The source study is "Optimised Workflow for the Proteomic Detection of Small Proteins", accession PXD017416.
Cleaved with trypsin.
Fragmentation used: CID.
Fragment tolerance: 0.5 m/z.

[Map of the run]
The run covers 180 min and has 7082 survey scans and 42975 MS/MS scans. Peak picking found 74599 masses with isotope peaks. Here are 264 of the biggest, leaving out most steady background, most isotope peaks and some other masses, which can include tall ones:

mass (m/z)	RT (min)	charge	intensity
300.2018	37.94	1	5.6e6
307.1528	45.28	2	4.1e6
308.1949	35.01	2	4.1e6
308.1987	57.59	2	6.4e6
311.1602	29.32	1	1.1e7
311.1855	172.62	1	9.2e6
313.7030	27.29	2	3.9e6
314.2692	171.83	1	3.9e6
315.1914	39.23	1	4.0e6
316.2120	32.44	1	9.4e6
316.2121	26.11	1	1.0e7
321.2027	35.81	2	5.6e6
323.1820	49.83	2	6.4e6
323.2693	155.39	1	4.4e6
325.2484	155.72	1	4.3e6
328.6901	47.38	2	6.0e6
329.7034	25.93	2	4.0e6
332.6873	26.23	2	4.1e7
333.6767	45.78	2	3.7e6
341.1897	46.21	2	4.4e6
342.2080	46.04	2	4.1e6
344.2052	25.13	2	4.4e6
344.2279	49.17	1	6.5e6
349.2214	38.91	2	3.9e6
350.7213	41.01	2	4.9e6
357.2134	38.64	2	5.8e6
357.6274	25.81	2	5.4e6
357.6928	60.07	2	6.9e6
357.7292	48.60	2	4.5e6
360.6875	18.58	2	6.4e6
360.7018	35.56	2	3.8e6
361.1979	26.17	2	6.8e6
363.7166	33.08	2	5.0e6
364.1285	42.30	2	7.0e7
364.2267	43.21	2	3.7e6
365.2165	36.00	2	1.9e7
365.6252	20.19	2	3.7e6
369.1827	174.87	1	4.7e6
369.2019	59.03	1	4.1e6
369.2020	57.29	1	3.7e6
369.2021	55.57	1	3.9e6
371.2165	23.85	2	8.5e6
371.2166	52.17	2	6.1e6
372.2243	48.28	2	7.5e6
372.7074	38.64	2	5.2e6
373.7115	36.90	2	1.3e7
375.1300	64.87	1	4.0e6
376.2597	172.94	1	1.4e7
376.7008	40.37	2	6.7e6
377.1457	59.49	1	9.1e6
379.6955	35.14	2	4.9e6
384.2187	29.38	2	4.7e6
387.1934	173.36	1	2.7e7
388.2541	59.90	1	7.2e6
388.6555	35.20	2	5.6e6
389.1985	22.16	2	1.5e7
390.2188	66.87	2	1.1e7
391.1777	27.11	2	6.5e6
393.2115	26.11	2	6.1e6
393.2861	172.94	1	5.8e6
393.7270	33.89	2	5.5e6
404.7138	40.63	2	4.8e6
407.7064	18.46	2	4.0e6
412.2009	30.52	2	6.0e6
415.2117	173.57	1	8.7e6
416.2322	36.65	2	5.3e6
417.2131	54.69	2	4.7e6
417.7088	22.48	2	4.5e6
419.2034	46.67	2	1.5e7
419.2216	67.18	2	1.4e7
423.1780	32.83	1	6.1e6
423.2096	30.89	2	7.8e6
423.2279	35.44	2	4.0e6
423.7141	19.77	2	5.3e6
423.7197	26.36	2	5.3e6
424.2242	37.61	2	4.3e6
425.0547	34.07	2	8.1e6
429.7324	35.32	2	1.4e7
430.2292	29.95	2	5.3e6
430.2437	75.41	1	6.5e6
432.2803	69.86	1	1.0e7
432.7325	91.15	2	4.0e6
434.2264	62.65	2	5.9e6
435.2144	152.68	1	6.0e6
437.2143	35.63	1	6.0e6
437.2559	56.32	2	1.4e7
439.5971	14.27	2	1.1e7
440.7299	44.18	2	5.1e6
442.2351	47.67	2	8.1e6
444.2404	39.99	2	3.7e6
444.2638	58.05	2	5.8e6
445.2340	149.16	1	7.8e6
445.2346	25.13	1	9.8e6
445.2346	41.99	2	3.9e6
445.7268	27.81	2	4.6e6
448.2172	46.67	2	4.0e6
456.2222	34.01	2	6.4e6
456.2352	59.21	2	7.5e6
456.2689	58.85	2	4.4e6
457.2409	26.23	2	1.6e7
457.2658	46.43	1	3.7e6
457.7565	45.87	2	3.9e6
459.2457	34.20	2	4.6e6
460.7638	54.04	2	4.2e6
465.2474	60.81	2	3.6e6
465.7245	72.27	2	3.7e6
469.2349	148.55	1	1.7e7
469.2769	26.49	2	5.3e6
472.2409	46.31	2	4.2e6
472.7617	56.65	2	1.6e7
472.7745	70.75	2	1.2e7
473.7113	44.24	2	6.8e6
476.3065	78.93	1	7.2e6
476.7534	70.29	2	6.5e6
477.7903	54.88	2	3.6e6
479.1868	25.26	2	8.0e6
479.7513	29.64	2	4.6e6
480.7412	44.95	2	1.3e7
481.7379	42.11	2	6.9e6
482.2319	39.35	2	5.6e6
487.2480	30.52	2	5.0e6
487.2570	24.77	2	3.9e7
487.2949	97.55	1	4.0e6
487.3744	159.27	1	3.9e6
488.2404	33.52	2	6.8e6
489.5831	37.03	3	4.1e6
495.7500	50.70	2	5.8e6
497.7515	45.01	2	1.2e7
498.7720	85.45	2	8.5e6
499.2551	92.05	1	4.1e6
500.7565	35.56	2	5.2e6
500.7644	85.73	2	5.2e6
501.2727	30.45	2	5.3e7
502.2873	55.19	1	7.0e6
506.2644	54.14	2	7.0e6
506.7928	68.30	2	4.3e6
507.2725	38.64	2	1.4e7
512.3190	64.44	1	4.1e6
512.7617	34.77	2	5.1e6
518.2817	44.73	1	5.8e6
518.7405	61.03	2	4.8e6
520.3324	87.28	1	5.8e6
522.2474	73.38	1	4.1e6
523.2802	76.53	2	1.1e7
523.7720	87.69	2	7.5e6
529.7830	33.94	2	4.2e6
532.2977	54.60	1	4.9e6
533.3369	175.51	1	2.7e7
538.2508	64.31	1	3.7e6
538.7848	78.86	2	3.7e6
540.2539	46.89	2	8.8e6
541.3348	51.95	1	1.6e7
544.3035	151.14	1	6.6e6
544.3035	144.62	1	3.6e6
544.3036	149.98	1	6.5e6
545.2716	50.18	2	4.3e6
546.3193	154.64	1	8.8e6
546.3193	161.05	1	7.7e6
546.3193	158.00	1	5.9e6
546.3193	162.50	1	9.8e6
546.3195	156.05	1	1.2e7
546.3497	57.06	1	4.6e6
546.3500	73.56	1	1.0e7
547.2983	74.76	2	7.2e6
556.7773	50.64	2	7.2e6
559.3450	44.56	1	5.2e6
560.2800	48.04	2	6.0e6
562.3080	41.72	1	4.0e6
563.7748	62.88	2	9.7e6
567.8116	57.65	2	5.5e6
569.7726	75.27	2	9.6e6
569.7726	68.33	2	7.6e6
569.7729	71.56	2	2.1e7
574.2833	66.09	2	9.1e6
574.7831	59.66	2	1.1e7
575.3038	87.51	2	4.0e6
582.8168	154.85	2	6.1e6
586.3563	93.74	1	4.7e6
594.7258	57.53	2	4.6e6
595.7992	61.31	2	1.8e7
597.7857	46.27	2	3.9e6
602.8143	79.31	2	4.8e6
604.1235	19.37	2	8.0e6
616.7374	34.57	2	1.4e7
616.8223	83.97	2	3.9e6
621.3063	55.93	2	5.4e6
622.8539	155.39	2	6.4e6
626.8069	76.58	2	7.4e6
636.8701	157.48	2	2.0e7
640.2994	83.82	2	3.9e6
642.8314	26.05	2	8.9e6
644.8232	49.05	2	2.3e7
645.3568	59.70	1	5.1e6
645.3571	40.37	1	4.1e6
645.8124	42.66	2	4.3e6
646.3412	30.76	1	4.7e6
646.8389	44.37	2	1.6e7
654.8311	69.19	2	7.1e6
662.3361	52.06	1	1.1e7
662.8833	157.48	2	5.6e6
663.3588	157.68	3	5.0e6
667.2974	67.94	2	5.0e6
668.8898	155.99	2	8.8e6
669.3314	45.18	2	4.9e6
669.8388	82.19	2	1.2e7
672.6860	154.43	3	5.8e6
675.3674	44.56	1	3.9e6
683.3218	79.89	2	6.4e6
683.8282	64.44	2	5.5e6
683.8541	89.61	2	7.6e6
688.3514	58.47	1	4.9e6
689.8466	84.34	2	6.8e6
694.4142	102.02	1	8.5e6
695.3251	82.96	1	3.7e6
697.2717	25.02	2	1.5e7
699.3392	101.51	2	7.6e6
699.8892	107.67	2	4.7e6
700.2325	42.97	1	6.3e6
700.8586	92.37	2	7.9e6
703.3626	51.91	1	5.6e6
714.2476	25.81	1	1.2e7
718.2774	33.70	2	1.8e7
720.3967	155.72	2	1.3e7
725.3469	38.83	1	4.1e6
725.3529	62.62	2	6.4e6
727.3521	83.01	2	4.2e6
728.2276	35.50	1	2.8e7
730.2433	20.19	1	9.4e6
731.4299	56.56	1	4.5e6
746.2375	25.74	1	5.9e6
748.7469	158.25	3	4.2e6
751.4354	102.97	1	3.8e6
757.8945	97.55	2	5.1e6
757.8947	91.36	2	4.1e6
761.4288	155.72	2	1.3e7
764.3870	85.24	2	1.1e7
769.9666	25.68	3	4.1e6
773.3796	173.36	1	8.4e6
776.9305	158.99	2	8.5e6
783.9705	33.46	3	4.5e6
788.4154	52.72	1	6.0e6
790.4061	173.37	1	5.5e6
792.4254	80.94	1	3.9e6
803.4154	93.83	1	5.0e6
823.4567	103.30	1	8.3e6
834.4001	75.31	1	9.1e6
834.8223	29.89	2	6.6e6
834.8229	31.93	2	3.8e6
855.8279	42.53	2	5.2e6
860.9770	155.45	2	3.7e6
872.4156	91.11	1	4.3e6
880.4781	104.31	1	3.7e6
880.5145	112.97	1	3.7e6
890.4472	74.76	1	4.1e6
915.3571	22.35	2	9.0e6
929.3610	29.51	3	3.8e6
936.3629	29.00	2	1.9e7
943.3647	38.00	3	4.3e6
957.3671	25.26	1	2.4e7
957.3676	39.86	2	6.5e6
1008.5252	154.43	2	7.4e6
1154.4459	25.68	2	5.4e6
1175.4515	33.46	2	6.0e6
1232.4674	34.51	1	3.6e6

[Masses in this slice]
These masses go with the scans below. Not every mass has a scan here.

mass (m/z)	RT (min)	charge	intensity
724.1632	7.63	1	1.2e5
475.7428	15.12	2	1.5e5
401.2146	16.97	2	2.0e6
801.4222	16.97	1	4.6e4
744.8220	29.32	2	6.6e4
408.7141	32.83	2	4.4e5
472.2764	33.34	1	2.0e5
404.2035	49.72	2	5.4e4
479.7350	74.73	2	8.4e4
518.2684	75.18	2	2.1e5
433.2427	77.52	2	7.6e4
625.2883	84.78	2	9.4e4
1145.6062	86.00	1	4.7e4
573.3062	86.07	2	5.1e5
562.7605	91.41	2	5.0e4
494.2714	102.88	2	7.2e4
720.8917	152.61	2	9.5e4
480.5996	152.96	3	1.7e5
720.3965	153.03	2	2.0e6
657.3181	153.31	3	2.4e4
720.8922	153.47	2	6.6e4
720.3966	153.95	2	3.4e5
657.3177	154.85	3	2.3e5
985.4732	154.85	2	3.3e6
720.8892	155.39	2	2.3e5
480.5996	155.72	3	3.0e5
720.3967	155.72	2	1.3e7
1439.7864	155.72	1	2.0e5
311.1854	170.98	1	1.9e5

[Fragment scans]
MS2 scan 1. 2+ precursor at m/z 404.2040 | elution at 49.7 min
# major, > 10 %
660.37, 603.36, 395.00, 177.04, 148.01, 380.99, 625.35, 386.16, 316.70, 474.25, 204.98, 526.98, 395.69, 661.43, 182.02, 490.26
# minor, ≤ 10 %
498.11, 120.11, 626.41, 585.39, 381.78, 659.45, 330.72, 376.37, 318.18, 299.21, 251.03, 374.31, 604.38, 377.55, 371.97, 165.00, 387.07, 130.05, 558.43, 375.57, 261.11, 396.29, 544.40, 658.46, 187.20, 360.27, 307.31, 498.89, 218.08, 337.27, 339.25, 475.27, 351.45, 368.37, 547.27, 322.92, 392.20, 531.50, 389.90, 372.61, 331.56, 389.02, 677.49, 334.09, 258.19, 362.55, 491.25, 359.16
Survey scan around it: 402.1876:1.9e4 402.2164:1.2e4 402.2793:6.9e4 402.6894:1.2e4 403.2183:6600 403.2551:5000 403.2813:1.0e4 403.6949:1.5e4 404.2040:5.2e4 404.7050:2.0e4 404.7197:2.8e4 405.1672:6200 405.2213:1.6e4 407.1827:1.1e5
Leading candidate: GFERGLE
Chance of being right: 99%
Peak labels: [(148.01, "y1"), (261.11, "y2"), (318.18, "y3"), (474.25, "y4"), (603.36, "y5"), (204.98, "b2"), (334.09, "b3"), (490.26, "b4"), (547.27, "b5"), (660.37, "b6"), (130.05, "y1-H2O"), (585.39, "y5-H2O"), (177.04, "a2"), (395.00, "precursor-H2O^2"), (120.11, "imm(F)"), (475.27, "y4+i"), (491.25, "b4+i"), (604.38, "y5+i"), (661.43, "b6+i")]

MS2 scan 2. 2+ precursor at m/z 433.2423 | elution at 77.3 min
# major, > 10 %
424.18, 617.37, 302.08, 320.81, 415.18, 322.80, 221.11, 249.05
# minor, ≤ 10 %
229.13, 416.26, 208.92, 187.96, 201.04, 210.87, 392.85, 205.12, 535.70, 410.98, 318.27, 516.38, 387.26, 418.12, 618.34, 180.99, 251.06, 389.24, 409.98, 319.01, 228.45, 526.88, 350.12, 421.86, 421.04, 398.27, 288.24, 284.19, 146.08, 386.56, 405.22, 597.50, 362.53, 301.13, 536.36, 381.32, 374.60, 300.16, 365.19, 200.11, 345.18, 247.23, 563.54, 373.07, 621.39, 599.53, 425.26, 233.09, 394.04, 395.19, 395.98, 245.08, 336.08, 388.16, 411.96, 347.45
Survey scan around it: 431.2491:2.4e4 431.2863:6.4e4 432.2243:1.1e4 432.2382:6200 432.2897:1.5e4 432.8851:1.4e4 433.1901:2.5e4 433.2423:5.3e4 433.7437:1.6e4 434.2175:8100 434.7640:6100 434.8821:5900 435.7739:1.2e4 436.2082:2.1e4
Leading candidate: TFTEVLR
Chance of being right: 85%
Peak labels: [(387.26, "y3"), (516.38, "y4"), (617.37, "y5"), (249.05, "b2"), (350.12, "b3"), (221.11, "a2"), (424.18, "precursor-H2O^2"), (388.16, "y3+i"), (618.34, "y5+i")]

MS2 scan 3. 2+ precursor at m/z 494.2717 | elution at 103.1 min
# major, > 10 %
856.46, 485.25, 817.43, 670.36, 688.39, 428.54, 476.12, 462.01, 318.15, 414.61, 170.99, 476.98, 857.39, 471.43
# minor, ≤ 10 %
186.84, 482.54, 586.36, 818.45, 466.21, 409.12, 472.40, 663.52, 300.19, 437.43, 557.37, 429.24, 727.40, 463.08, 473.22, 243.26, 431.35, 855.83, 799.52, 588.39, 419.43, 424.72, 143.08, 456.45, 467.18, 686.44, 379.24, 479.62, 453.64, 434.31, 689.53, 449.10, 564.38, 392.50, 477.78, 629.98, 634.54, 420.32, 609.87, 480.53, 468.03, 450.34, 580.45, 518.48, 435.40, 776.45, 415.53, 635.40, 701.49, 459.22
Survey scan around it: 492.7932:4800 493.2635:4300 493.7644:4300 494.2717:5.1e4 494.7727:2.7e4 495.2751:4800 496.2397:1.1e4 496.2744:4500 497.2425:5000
Leading candidate: EIGKELEGL
Chance of being right: 98%
Peak labels: [(318.15, "y3"), (431.35, "y4"), (688.39, "y6"), (243.26, "b2"), (557.37, "b5"), (670.36, "b6"), (799.52, "b7"), (856.46, "b8"), (727.40, "y7-H2O"), (485.25, "precursor-H2O^2"), (689.53, "y6+i"), (857.39, "b8+i")]

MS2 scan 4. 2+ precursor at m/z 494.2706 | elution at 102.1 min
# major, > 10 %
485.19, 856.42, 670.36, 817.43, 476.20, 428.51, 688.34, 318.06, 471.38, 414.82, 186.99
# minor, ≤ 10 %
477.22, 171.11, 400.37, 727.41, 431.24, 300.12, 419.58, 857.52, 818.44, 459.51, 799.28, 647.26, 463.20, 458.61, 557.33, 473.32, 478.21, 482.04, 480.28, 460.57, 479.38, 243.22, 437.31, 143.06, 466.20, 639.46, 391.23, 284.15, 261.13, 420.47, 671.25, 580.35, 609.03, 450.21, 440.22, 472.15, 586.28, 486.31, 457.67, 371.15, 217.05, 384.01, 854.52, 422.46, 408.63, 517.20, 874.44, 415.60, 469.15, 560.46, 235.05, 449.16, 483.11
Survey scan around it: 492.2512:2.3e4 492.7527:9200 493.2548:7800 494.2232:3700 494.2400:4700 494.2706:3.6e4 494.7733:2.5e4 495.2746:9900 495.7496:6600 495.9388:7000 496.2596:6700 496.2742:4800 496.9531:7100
The same precursor as scan 3. Shared peaks include that scan's b2, b5, b6, b8, y3, y4 and y6.
Leading candidate: EIGKELEGL
Chance of being right: 98%
Peak labels: [(318.06, "y3"), (431.24, "y4"), (688.34, "y6"), (243.22, "b2"), (300.12, "b3"), (557.33, "b5"), (670.36, "b6"), (400.37, "b7^2"), (856.42, "b8"), (171.11, "y2-H2O"), (727.41, "y7-H2O"), (485.19, "precursor-H2O^2"), (671.25, "b6+i"), (857.52, "b8+i")]

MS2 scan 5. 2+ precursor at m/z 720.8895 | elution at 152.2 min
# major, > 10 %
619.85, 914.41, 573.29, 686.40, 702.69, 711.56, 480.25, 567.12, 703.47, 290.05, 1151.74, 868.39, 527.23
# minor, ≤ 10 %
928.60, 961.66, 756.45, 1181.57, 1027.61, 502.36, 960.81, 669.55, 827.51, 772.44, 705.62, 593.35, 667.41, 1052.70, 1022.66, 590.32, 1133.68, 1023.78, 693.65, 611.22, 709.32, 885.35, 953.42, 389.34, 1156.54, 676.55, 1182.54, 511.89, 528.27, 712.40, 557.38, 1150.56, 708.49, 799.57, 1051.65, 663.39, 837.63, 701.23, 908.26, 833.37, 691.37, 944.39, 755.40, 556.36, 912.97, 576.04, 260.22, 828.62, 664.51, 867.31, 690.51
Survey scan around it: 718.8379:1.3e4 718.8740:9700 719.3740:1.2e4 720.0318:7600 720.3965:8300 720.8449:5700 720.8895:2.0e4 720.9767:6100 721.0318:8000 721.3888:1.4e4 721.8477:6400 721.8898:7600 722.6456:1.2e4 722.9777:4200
Leading candidate: DSPNLN[+0.9840]LIALVDR
Chance of being right: 99%
Peak labels: [(290.05, "y2"), (389.34, "y3"), (502.36, "y4"), (573.29, "y5"), (686.40, "y6"), (799.57, "y7"), (914.41, "y8"), (1027.61, "y9"), (619.85, "y11^2"), (663.39, "y12^2"), (527.23, "b5"), (755.40, "b7"), (868.39, "b8"), (1151.74, "b11"), (556.36, "y5-NH3"), (1133.68, "b11-H2O"), (528.27, "b5+i")]

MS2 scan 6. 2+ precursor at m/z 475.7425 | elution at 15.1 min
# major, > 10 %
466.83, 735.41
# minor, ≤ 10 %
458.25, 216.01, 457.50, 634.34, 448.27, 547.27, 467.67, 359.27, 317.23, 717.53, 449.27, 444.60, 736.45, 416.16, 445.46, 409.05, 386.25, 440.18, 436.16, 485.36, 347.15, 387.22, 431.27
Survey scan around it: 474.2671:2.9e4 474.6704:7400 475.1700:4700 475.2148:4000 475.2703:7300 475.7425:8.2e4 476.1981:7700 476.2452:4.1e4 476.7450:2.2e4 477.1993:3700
Leading candidate: TNTSVTAEK
Chance of being right: 99%
Peak labels: [(347.15, "y3"), (448.27, "y4"), (547.27, "y5"), (634.34, "y6"), (735.41, "y7"), (216.01, "b2"), (317.23, "b3"), (359.27, "y7-H2O^2"), (466.83, "precursor-H2O^2"), (736.45, "y7+i")]

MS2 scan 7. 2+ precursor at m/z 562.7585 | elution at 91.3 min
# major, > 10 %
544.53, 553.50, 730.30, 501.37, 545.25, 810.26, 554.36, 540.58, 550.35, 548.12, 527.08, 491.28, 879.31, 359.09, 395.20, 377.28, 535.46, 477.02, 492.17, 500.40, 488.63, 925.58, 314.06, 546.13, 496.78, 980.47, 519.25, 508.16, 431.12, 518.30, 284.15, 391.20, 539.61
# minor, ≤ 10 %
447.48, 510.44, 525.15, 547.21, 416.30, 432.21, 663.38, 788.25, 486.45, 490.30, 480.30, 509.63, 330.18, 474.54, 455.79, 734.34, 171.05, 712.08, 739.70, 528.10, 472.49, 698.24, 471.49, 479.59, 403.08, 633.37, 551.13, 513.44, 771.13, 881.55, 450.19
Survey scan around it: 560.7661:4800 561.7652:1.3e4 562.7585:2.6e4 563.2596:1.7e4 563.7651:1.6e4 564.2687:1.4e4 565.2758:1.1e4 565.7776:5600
Leading candidate: NEFPEISTTS
Chance of being right: 98%
Peak labels: [(395.20, "y4"), (508.16, "y5"), (734.34, "y7"), (881.55, "y8"), (391.20, "b3"), (730.30, "b6"), (377.28, "y4-H2O"), (490.30, "y5-H2O"), (553.50, "precursor-H2O^2")]

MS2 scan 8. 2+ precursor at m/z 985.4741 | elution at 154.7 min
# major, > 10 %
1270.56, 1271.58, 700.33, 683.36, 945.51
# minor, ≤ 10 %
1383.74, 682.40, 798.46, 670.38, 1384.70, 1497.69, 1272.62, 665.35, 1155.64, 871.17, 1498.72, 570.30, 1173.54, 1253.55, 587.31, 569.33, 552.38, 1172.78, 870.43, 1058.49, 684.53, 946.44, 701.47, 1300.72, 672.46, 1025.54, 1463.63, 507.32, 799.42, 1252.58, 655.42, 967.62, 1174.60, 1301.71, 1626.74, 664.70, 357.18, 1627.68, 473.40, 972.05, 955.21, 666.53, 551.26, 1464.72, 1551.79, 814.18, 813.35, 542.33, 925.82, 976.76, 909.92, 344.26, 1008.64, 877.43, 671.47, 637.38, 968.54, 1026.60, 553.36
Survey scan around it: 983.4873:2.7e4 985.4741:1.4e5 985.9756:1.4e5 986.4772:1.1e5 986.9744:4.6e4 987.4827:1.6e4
Leading candidate: TEIENLPDLFQYSSDAK
Chance of being right: 99%
Peak labels: [(507.32, "y5"), (670.38, "y6"), (798.46, "y7"), (945.51, "y8"), (1058.49, "y9"), (1173.54, "y10"), (1270.56, "y11"), (1383.74, "y12"), (1497.69, "y13"), (870.43, "y15^2"), (587.31, "b5"), (700.33, "b6"), (1025.54, "b9"), (1172.78, "b10"), (1300.72, "b11"), (1463.63, "b12"), (1252.58, "y11-H2O"), (1253.55, "y11-NH3"), (569.33, "b5-H2O"), (570.30, "b5-NH3"), (682.40, "b6-H2O"), (683.36, "b6-NH3"), (672.46, "a6"), (671.47, "y6+i"), (684.53, "b6-NH3+i"), (701.47, "b6+i"), (799.42, "y7+i"), (946.44, "y8+i"), (1026.60, "b9+i"), (1174.60, "y10+i"), (1271.58, "y11+i"), (1301.71, "b11+i"), (1384.70, "y12+i"), (1464.72, "b12+i"), (1498.72, "y13+i")]

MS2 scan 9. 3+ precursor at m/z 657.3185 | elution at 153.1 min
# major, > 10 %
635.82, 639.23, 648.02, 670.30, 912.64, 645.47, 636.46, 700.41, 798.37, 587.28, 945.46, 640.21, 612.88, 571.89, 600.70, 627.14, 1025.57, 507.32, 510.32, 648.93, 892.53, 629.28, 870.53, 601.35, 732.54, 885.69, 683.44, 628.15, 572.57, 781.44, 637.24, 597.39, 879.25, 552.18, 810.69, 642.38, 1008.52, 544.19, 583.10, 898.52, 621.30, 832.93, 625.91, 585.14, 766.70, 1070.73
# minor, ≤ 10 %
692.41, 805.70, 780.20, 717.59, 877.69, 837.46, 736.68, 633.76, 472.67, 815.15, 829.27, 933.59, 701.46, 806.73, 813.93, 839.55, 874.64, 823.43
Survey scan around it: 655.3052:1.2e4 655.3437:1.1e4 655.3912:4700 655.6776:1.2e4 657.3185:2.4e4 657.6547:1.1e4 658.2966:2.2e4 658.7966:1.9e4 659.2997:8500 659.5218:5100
Same neutral mass as scan 8, in a different charge state, but 2 min earlier. The peaks in common include that scan's b6, b9, y5, y6, y7, y8 and y15^2.
Leading candidate: TEIENLPDLFQYSSDAK
Chance of being right: 99%
Peak labels: [(507.32, "y5"), (670.30, "y6"), (798.37, "y7"), (945.46, "y8"), (635.82, "y11^2"), (692.41, "y12^2"), (813.93, "y14^2"), (870.53, "y15^2"), (700.41, "b6"), (1025.57, "b9"), (732.54, "b12^2"), (912.64, "b16^2"), (587.28, "b5 or y10^2"), (701.46, "b6+i")]

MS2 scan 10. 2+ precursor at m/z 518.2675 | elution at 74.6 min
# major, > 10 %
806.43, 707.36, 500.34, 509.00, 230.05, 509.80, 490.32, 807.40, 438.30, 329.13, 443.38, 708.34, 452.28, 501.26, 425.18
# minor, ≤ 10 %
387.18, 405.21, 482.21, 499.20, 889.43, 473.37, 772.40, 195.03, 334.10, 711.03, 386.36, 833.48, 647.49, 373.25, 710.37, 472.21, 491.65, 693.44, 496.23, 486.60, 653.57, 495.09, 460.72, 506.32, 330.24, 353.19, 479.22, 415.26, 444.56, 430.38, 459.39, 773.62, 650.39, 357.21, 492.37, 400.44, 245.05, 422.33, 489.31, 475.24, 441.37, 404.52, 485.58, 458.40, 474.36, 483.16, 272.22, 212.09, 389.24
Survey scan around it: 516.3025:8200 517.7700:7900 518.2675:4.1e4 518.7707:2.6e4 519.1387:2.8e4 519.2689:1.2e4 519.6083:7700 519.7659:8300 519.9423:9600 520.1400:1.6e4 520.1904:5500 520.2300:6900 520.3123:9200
Leading candidate: TQVGMPFQK
Chance of being right: 95%
Peak labels: [(422.33, "y3"), (650.39, "y5"), (707.36, "y6"), (806.43, "y7"), (230.05, "b2"), (329.13, "b3"), (889.43, "b8"), (405.21, "y3-NH3"), (212.09, "b2-H2O"), (499.20, "b5-H2O"), (509.00, "precursor-H2O^2"), (708.34, "y6+i"), (807.40, "y7+i")]

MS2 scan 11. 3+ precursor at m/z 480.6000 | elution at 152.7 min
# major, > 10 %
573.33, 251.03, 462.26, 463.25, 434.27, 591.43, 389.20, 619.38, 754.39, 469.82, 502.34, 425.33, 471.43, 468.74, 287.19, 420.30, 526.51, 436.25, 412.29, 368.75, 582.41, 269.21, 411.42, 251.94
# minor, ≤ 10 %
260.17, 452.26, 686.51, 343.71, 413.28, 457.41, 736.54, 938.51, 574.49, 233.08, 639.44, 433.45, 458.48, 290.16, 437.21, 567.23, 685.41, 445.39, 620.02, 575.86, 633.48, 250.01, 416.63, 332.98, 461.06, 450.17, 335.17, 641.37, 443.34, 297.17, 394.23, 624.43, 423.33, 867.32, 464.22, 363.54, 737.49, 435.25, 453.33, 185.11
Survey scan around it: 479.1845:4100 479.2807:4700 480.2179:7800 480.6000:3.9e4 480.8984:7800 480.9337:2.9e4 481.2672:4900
Against scan 5, the neutral mass is about 0.99 Da lighter. The peaks in common include that scan's y2, y3, y4, y5, y6 and y11^2.
Leading candidate: DSPNLNLIALVDR
Chance of being right: 99%
Peak labels: [(290.16, "y2"), (389.20, "y3"), (502.34, "y4"), (573.33, "y5"), (287.19, "y5^2"), (686.51, "y6"), (343.71, "y6^2"), (457.41, "y8^2"), (619.38, "y11^2"), (641.37, "b6"), (754.39, "b7"), (867.32, "b8"), (434.27, "b8^2"), (938.51, "b9"), (469.82, "b9^2"), (526.51, "b10^2"), (575.86, "b11^2"), (633.48, "b12^2"), (185.11, "b2-H2O"), (368.75, "b7-H2O^2"), (425.33, "b8-H2O^2"), (574.49, "y5+i")]

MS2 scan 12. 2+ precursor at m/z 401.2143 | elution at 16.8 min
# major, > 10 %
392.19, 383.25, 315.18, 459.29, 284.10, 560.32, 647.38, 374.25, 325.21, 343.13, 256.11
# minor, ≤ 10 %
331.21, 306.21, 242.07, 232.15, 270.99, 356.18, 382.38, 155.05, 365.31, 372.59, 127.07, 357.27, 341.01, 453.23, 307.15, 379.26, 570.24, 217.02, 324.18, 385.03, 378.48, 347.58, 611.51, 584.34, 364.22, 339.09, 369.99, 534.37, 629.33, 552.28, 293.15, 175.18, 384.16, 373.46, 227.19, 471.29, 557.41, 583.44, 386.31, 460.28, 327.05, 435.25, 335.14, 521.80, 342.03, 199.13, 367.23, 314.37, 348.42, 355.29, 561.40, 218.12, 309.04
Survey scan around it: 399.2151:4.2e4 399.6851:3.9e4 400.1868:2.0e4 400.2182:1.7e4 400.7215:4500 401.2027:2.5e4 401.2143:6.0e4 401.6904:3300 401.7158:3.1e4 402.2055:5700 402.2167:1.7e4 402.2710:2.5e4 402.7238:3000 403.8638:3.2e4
Leading candidate: GPSTGAVGR
Chance of being right: 99%
Peak labels: [(175.18, "y1"), (232.15, "y2"), (331.21, "y3"), (459.29, "y5"), (560.32, "y6"), (647.38, "y7"), (155.05, "b2"), (242.07, "b3"), (343.13, "b4"), (471.29, "b6"), (570.24, "b7"), (629.33, "y7-H2O"), (325.21, "b4-H2O"), (453.23, "b6-H2O"), (552.28, "b7-H2O"), (127.07, "a2"), (315.18, "y7-H2O^2 or a4"), (392.19, "precursor-H2O^2"), (460.28, "y5+i"), (561.40, "y6+i")]

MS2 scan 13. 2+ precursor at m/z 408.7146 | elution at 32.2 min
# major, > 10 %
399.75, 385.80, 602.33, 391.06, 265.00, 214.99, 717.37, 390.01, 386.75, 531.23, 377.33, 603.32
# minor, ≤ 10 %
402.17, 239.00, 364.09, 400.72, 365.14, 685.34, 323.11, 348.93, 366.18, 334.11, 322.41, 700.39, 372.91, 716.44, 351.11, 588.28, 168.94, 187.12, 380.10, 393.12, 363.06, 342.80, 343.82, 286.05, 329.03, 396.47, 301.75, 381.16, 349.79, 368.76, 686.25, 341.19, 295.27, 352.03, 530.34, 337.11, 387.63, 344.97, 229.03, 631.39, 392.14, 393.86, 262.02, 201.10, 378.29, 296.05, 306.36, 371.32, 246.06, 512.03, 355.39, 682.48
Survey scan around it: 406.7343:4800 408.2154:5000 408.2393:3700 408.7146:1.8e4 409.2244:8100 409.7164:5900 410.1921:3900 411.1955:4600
Leading candidate: VDAERNL
Chance of being right: 99%
Peak labels: [(246.06, "y2"), (402.17, "y3"), (531.23, "y4"), (602.33, "y5"), (717.37, "y6"), (214.99, "b2"), (685.34, "b6"), (187.12, "a2"), (399.75, "precursor-H2O^2"), (603.32, "y5+i"), (686.25, "b6+i")]

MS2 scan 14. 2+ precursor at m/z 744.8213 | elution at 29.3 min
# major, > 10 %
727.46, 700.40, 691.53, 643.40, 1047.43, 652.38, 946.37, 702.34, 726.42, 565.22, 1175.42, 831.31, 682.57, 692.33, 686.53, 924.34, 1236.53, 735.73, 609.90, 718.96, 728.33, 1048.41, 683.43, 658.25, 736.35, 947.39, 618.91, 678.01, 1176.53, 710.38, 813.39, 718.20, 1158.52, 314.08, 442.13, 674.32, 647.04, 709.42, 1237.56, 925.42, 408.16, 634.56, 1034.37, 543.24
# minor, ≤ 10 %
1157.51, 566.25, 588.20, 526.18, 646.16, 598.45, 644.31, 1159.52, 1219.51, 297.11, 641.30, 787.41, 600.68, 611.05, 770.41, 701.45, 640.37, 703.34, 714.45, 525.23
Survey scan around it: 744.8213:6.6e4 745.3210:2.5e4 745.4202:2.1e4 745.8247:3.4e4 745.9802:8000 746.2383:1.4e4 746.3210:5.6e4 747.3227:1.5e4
Leading candidate: ANQQTDEHPGSAYA
Chance of being right: 99%
Peak labels: [(565.22, "y6"), (702.34, "y7"), (831.31, "y8"), (946.37, "y9"), (1047.43, "y10"), (1175.42, "y11"), (588.20, "y11^2"), (652.38, "y12^2"), (709.42, "y13^2"), (314.08, "b3"), (442.13, "b4"), (543.24, "b5"), (658.25, "b6"), (787.41, "b7"), (924.34, "b8"), (1236.53, "b12"), (618.91, "b12^2"), (297.11, "b3-NH3"), (525.23, "b5-H2O"), (526.18, "b5-NH3"), (640.37, "b6-H2O"), (641.30, "b6-NH3"), (770.41, "b7-NH3"), (1219.51, "b12-NH3"), (700.40, "b13^2 or y13-H2O^2"), (735.73, "precursor-H2O^2"), (566.25, "y6+i"), (703.34, "y7+i"), (925.42, "b8+i"), (947.39, "y9+i"), (1048.41, "y10+i"), (1176.53, "y11+i"), (1237.56, "b12+i")]

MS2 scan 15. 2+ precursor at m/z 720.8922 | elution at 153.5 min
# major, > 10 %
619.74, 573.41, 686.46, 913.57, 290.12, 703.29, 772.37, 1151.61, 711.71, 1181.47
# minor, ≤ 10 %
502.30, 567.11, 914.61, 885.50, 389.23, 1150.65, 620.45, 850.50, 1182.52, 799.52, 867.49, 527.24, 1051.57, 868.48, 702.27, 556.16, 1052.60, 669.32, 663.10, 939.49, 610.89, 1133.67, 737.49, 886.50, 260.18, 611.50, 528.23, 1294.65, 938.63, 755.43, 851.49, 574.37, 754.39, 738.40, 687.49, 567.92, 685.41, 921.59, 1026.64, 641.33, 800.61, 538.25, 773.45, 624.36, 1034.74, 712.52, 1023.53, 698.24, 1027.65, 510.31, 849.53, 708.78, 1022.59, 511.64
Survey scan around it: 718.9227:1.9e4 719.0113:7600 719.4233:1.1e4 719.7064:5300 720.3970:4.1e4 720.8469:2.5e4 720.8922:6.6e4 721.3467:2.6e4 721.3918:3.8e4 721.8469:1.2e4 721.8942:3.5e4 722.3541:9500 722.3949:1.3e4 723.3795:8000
Leading candidate: DSPN[+0.9840]LNLIALVDR
Chance of being right: 45%
Not ruled out: DSPNLN[+0.9840]LIALVDR, probability 30%; DSPNLNLIALVDR with an M+1 precursor, probability 10%
Peak labels, assuming the first: [(290.12, "y2"), (389.23, "y3"), (502.30, "y4"), (573.41, "y5"), (686.46, "y6"), (799.52, "y7"), (913.57, "y8"), (1026.64, "y9"), (619.74, "y11^2"), (528.23, "b5"), (755.43, "b7"), (868.48, "b8"), (939.49, "b9"), (1052.60, "b10"), (1151.61, "b11"), (669.32, "y6-NH3"), (510.31, "b5-H2O"), (624.36, "b6-H2O"), (737.49, "b7-H2O"), (850.50, "b8-H2O"), (921.59, "b9-H2O"), (1133.67, "b11-H2O"), (711.71, "precursor-H2O^2"), (574.37, "y5+i"), (687.49, "y6+i"), (800.61, "y7+i"), (914.61, "y8+i")]

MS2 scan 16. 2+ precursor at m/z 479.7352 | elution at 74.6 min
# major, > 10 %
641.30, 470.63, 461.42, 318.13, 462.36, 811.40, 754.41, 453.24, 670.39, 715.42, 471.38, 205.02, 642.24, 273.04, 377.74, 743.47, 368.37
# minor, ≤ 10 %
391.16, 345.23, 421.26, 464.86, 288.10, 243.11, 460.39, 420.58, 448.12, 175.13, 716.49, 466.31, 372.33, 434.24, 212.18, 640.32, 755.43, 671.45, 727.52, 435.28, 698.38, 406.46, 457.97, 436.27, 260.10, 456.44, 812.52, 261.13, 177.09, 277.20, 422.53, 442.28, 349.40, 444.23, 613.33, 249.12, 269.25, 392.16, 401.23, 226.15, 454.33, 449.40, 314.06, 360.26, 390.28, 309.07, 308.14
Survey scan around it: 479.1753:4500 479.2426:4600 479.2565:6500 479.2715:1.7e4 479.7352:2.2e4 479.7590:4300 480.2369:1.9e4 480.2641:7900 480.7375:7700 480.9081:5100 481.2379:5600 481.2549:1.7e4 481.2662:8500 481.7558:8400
Leading candidate: FGLYSTN[+0.9840]R
Chance of being right: 95%
Peak labels: [(175.13, "y1"), (391.16, "y3"), (641.30, "y5"), (754.41, "y6"), (377.74, "y6^2"), (811.40, "y7"), (205.02, "b2"), (318.13, "b3"), (273.04, "y2-NH3"), (177.09, "a2"), (453.24, "a4"), (470.63, "precursor-H2O^2"), (642.24, "y5+i"), (755.43, "y6+i"), (812.52, "y7+i")]

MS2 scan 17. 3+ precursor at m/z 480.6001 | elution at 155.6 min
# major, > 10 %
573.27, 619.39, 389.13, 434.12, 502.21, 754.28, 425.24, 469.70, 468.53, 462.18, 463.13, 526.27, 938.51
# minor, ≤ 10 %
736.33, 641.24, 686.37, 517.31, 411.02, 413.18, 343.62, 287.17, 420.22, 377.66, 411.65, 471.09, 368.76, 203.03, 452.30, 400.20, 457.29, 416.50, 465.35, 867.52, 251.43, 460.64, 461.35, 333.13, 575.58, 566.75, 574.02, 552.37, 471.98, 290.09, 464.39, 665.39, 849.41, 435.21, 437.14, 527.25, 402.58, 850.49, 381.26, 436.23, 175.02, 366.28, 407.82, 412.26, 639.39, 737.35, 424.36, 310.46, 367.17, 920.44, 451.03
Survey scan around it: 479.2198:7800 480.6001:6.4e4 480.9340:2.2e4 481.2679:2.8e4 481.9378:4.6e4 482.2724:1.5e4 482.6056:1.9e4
The same precursor as scan 11, but 3 min later. Recurring here: that scan's y2, y3, y4, y5, y6, y6^2, y8^2 and y11^2.
Leading candidate: DSPNLNLIALVDR
Chance of being right: 99%
Peak labels: [(290.09, "y2"), (389.13, "y3"), (502.21, "y4"), (573.27, "y5"), (686.37, "y6"), (343.62, "y6^2"), (400.20, "y7^2"), (457.29, "y8^2"), (619.39, "y11^2"), (203.03, "b2"), (641.24, "b6"), (754.28, "b7"), (377.66, "b7^2"), (867.52, "b8"), (434.12, "b8^2"), (938.51, "b9"), (469.70, "b9^2"), (526.27, "b10^2"), (736.33, "b7-H2O"), (849.41, "b8-H2O"), (425.24, "b8-H2O^2"), (920.44, "b9-H2O"), (517.31, "b10-H2O^2"), (737.35, "b7-H2O+i")]

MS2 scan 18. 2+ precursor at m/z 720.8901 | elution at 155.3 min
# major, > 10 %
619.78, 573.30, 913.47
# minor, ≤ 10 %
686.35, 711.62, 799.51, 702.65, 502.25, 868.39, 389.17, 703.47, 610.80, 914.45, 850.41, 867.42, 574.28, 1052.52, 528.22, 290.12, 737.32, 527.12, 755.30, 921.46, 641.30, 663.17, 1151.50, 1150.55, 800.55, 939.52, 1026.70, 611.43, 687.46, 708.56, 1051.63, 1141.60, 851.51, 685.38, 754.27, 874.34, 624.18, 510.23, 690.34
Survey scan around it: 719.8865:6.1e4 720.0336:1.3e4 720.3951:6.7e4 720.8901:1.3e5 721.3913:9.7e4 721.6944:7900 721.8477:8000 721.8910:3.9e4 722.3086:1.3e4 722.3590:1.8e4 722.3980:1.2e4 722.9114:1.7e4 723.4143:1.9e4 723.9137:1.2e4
The same precursor as scan 5, but 3 min later. A modification may sit on another residue here, which would move the fragments between the two sites. Shared peaks include that scan's b8, y2, y3, y4, y5, y6, y7 and y11^2.
Leading candidate: DSPN[+0.9840]LNLIALVDR
Chance of being right: 95%
Peak labels: [(290.12, "y2"), (389.17, "y3"), (502.25, "y4"), (573.30, "y5"), (686.35, "y6"), (799.51, "y7"), (913.47, "y8"), (619.78, "y11^2"), (528.22, "b5"), (755.30, "b7"), (868.39, "b8"), (1052.52, "b10"), (610.80, "y11-H2O^2"), (737.32, "b7-H2O"), (850.41, "b8-H2O"), (711.62, "precursor-H2O^2"), (574.28, "y5+i"), (687.46, "y6+i"), (800.55, "y7+i"), (851.51, "b8-H2O+i"), (914.45, "y8+i")]

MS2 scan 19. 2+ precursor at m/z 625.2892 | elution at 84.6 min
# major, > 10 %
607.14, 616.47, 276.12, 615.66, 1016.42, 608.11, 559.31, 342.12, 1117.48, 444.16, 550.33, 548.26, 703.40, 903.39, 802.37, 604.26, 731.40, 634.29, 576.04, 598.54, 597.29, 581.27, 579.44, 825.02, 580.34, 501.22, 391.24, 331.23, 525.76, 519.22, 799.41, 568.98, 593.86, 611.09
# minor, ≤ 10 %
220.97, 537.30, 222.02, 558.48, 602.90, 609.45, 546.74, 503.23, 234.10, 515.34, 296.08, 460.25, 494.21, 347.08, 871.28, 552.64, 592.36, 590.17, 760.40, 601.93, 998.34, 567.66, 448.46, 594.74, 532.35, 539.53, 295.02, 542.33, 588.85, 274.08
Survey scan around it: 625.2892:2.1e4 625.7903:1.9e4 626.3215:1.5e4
Leading candidate: EQNFDPATITN
Chance of being right: 99%
Peak labels: [(234.10, "y2"), (347.08, "y3"), (448.46, "y4"), (731.40, "y7"), (634.29, "b5"), (802.37, "b7"), (903.39, "b8"), (1016.42, "b9"), (1117.48, "b10"), (501.22, "b4-H2O"), (519.22, "b4 or y5")]

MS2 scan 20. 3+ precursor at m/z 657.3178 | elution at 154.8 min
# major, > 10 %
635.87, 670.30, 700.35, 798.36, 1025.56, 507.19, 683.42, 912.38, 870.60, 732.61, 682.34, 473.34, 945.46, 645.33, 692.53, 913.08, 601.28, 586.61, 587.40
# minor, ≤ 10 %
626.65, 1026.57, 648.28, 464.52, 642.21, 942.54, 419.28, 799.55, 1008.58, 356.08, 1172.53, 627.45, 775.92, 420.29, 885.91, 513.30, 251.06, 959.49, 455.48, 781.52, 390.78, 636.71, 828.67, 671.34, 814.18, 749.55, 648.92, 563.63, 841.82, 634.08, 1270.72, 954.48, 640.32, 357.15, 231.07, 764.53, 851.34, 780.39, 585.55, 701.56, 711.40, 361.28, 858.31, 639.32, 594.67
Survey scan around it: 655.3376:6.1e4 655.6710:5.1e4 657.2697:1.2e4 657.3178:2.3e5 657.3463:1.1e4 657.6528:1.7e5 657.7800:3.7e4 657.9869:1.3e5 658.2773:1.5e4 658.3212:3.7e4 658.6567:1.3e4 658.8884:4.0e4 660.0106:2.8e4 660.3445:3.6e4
Same neutral mass as scan 8, at another charge and at about the same time. Recurring here: scan 8's b9, b10, y5, y6, y7, y8, y11 and y15^2.
Leading candidate: TEIENLPDLFQYSSDAK
Chance of being right: 99%
Peak labels: [(507.19, "y5"), (670.30, "y6"), (798.36, "y7"), (945.46, "y8"), (1270.72, "y11"), (635.87, "y11^2"), (692.53, "y12^2"), (749.55, "y13^2"), (870.60, "y15^2"), (231.07, "b2"), (700.35, "b6"), (912.38, "b8"), (1025.56, "b9"), (513.30, "b9^2"), (1172.53, "b10"), (732.61, "b12^2"), (775.92, "b13^2"), (682.34, "b6-H2O"), (473.34, "y8^2 or b4"), (683.42, "y12-H2O^2 or b6-NH3"), (671.34, "y6+i"), (799.55, "y7+i"), (1026.57, "b9+i")]

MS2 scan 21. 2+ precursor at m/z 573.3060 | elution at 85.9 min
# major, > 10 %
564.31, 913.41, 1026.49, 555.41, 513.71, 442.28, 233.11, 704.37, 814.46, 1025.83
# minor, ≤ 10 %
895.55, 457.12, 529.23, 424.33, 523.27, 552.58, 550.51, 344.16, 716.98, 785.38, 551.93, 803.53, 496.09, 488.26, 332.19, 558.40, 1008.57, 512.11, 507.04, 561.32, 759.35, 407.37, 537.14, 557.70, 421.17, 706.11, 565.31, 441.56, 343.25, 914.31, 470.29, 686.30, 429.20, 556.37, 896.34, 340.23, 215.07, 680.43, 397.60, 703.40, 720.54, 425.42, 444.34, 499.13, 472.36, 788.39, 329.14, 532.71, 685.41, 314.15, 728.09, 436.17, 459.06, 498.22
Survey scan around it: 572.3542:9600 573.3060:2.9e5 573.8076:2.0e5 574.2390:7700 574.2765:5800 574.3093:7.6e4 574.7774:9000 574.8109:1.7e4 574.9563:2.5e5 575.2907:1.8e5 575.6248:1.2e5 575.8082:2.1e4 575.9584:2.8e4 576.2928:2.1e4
Leading candidate: LGTAVQDEVIT
Chance of being right: 99%
Peak labels: [(233.11, "y2"), (332.19, "y3"), (704.37, "y6"), (343.25, "b4"), (442.28, "b5"), (685.41, "b7"), (814.46, "b8"), (913.41, "b9"), (1026.49, "b10"), (314.15, "y3-H2O"), (686.30, "y6-H2O"), (785.38, "y7-H2O"), (424.33, "b5-H2O"), (895.55, "b9-H2O"), (1008.57, "b10-H2O"), (564.31, "precursor-H2O^2"), (425.42, "b5-H2O+i"), (914.31, "b9+i")]

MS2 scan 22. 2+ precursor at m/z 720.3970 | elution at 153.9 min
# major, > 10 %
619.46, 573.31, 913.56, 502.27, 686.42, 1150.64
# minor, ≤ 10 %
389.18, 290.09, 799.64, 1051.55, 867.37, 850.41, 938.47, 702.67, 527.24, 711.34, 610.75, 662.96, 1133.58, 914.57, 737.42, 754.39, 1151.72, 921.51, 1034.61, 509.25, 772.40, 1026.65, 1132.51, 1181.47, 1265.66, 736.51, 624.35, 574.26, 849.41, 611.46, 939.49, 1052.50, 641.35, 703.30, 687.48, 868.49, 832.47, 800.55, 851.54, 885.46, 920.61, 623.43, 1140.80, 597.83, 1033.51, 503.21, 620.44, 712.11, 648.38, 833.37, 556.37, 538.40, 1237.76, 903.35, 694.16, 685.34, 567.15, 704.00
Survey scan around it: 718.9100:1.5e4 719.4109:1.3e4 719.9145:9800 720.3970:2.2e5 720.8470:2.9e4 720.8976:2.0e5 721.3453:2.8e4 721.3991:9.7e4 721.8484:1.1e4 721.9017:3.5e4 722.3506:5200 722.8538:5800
The same neutral mass as scan 17, in a different charge state, but 2 min earlier. The peaks in common include scan 17's b8, b9, y2, y3, y4, y5, y6 and y11^2.
Leading candidate: DSPNLNLIALVDR
Chance of being right: 99%
Peak labels: [(290.09, "y2"), (389.18, "y3"), (502.27, "y4"), (573.31, "y5"), (686.42, "y6"), (799.64, "y7"), (913.56, "y8"), (1026.65, "y9"), (619.46, "y11^2"), (662.96, "y12^2"), (527.24, "b5"), (754.39, "b7"), (867.37, "b8"), (938.47, "b9"), (1051.55, "b10"), (1150.64, "b11"), (1265.66, "b12"), (509.25, "b5-H2O"), (624.35, "b6-NH3"), (737.42, "b7-NH3"), (849.41, "b8-H2O"), (850.41, "b8-NH3"), (921.51, "b9-NH3"), (1034.61, "b10-NH3"), (1133.58, "b11-NH3"), (711.34, "precursor-H2O^2"), (503.21, "y4+i"), (574.26, "y5+i"), (687.48, "y6+i"), (800.55, "y7+i"), (851.54, "b8-NH3+i"), (868.49, "b8+i"), (914.57, "y8+i"), (939.49, "b9+i"), (1052.50, "b10+i"), (1151.72, "b11+i")]

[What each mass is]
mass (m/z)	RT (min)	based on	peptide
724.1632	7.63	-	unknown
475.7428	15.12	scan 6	TNTSVTAEK
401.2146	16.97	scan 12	GPSTGAVGR
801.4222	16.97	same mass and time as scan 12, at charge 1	GPSTGAVGR
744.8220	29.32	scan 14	ANQQTDEHPGSAYA
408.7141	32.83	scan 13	VDAERNL
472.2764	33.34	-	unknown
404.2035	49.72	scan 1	GFERGLE
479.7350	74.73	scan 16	FGLYSTN[+0.9840]R
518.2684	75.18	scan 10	TQVGMPFQK
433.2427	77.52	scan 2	TFTEVLR
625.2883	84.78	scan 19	EQNFDPATITN
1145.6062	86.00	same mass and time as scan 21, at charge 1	LGTAVQDEVIT
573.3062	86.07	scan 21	LGTAVQDEVIT
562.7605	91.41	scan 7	NEFPEISTTS
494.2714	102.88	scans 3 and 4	EIGKELEGL
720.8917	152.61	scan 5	DSPNLN[+0.9840]LIALVDR
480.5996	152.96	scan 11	DSPNLNLIALVDR
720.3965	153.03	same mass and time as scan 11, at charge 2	DSPNLNLIALVDR
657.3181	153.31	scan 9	TEIENLPDLFQYSSDAK
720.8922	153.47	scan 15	DSPN[+0.9840]LNLIALVDR (modification uncertain)
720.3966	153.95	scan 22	DSPNLNLIALVDR
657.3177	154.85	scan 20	TEIENLPDLFQYSSDAK
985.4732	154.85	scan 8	TEIENLPDLFQYSSDAK
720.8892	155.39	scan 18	DSPN[+0.9840]LNLIALVDR
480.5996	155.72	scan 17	DSPNLNLIALVDR
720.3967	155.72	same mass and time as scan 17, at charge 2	DSPNLNLIALVDR
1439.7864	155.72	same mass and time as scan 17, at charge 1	DSPNLNLIALVDR
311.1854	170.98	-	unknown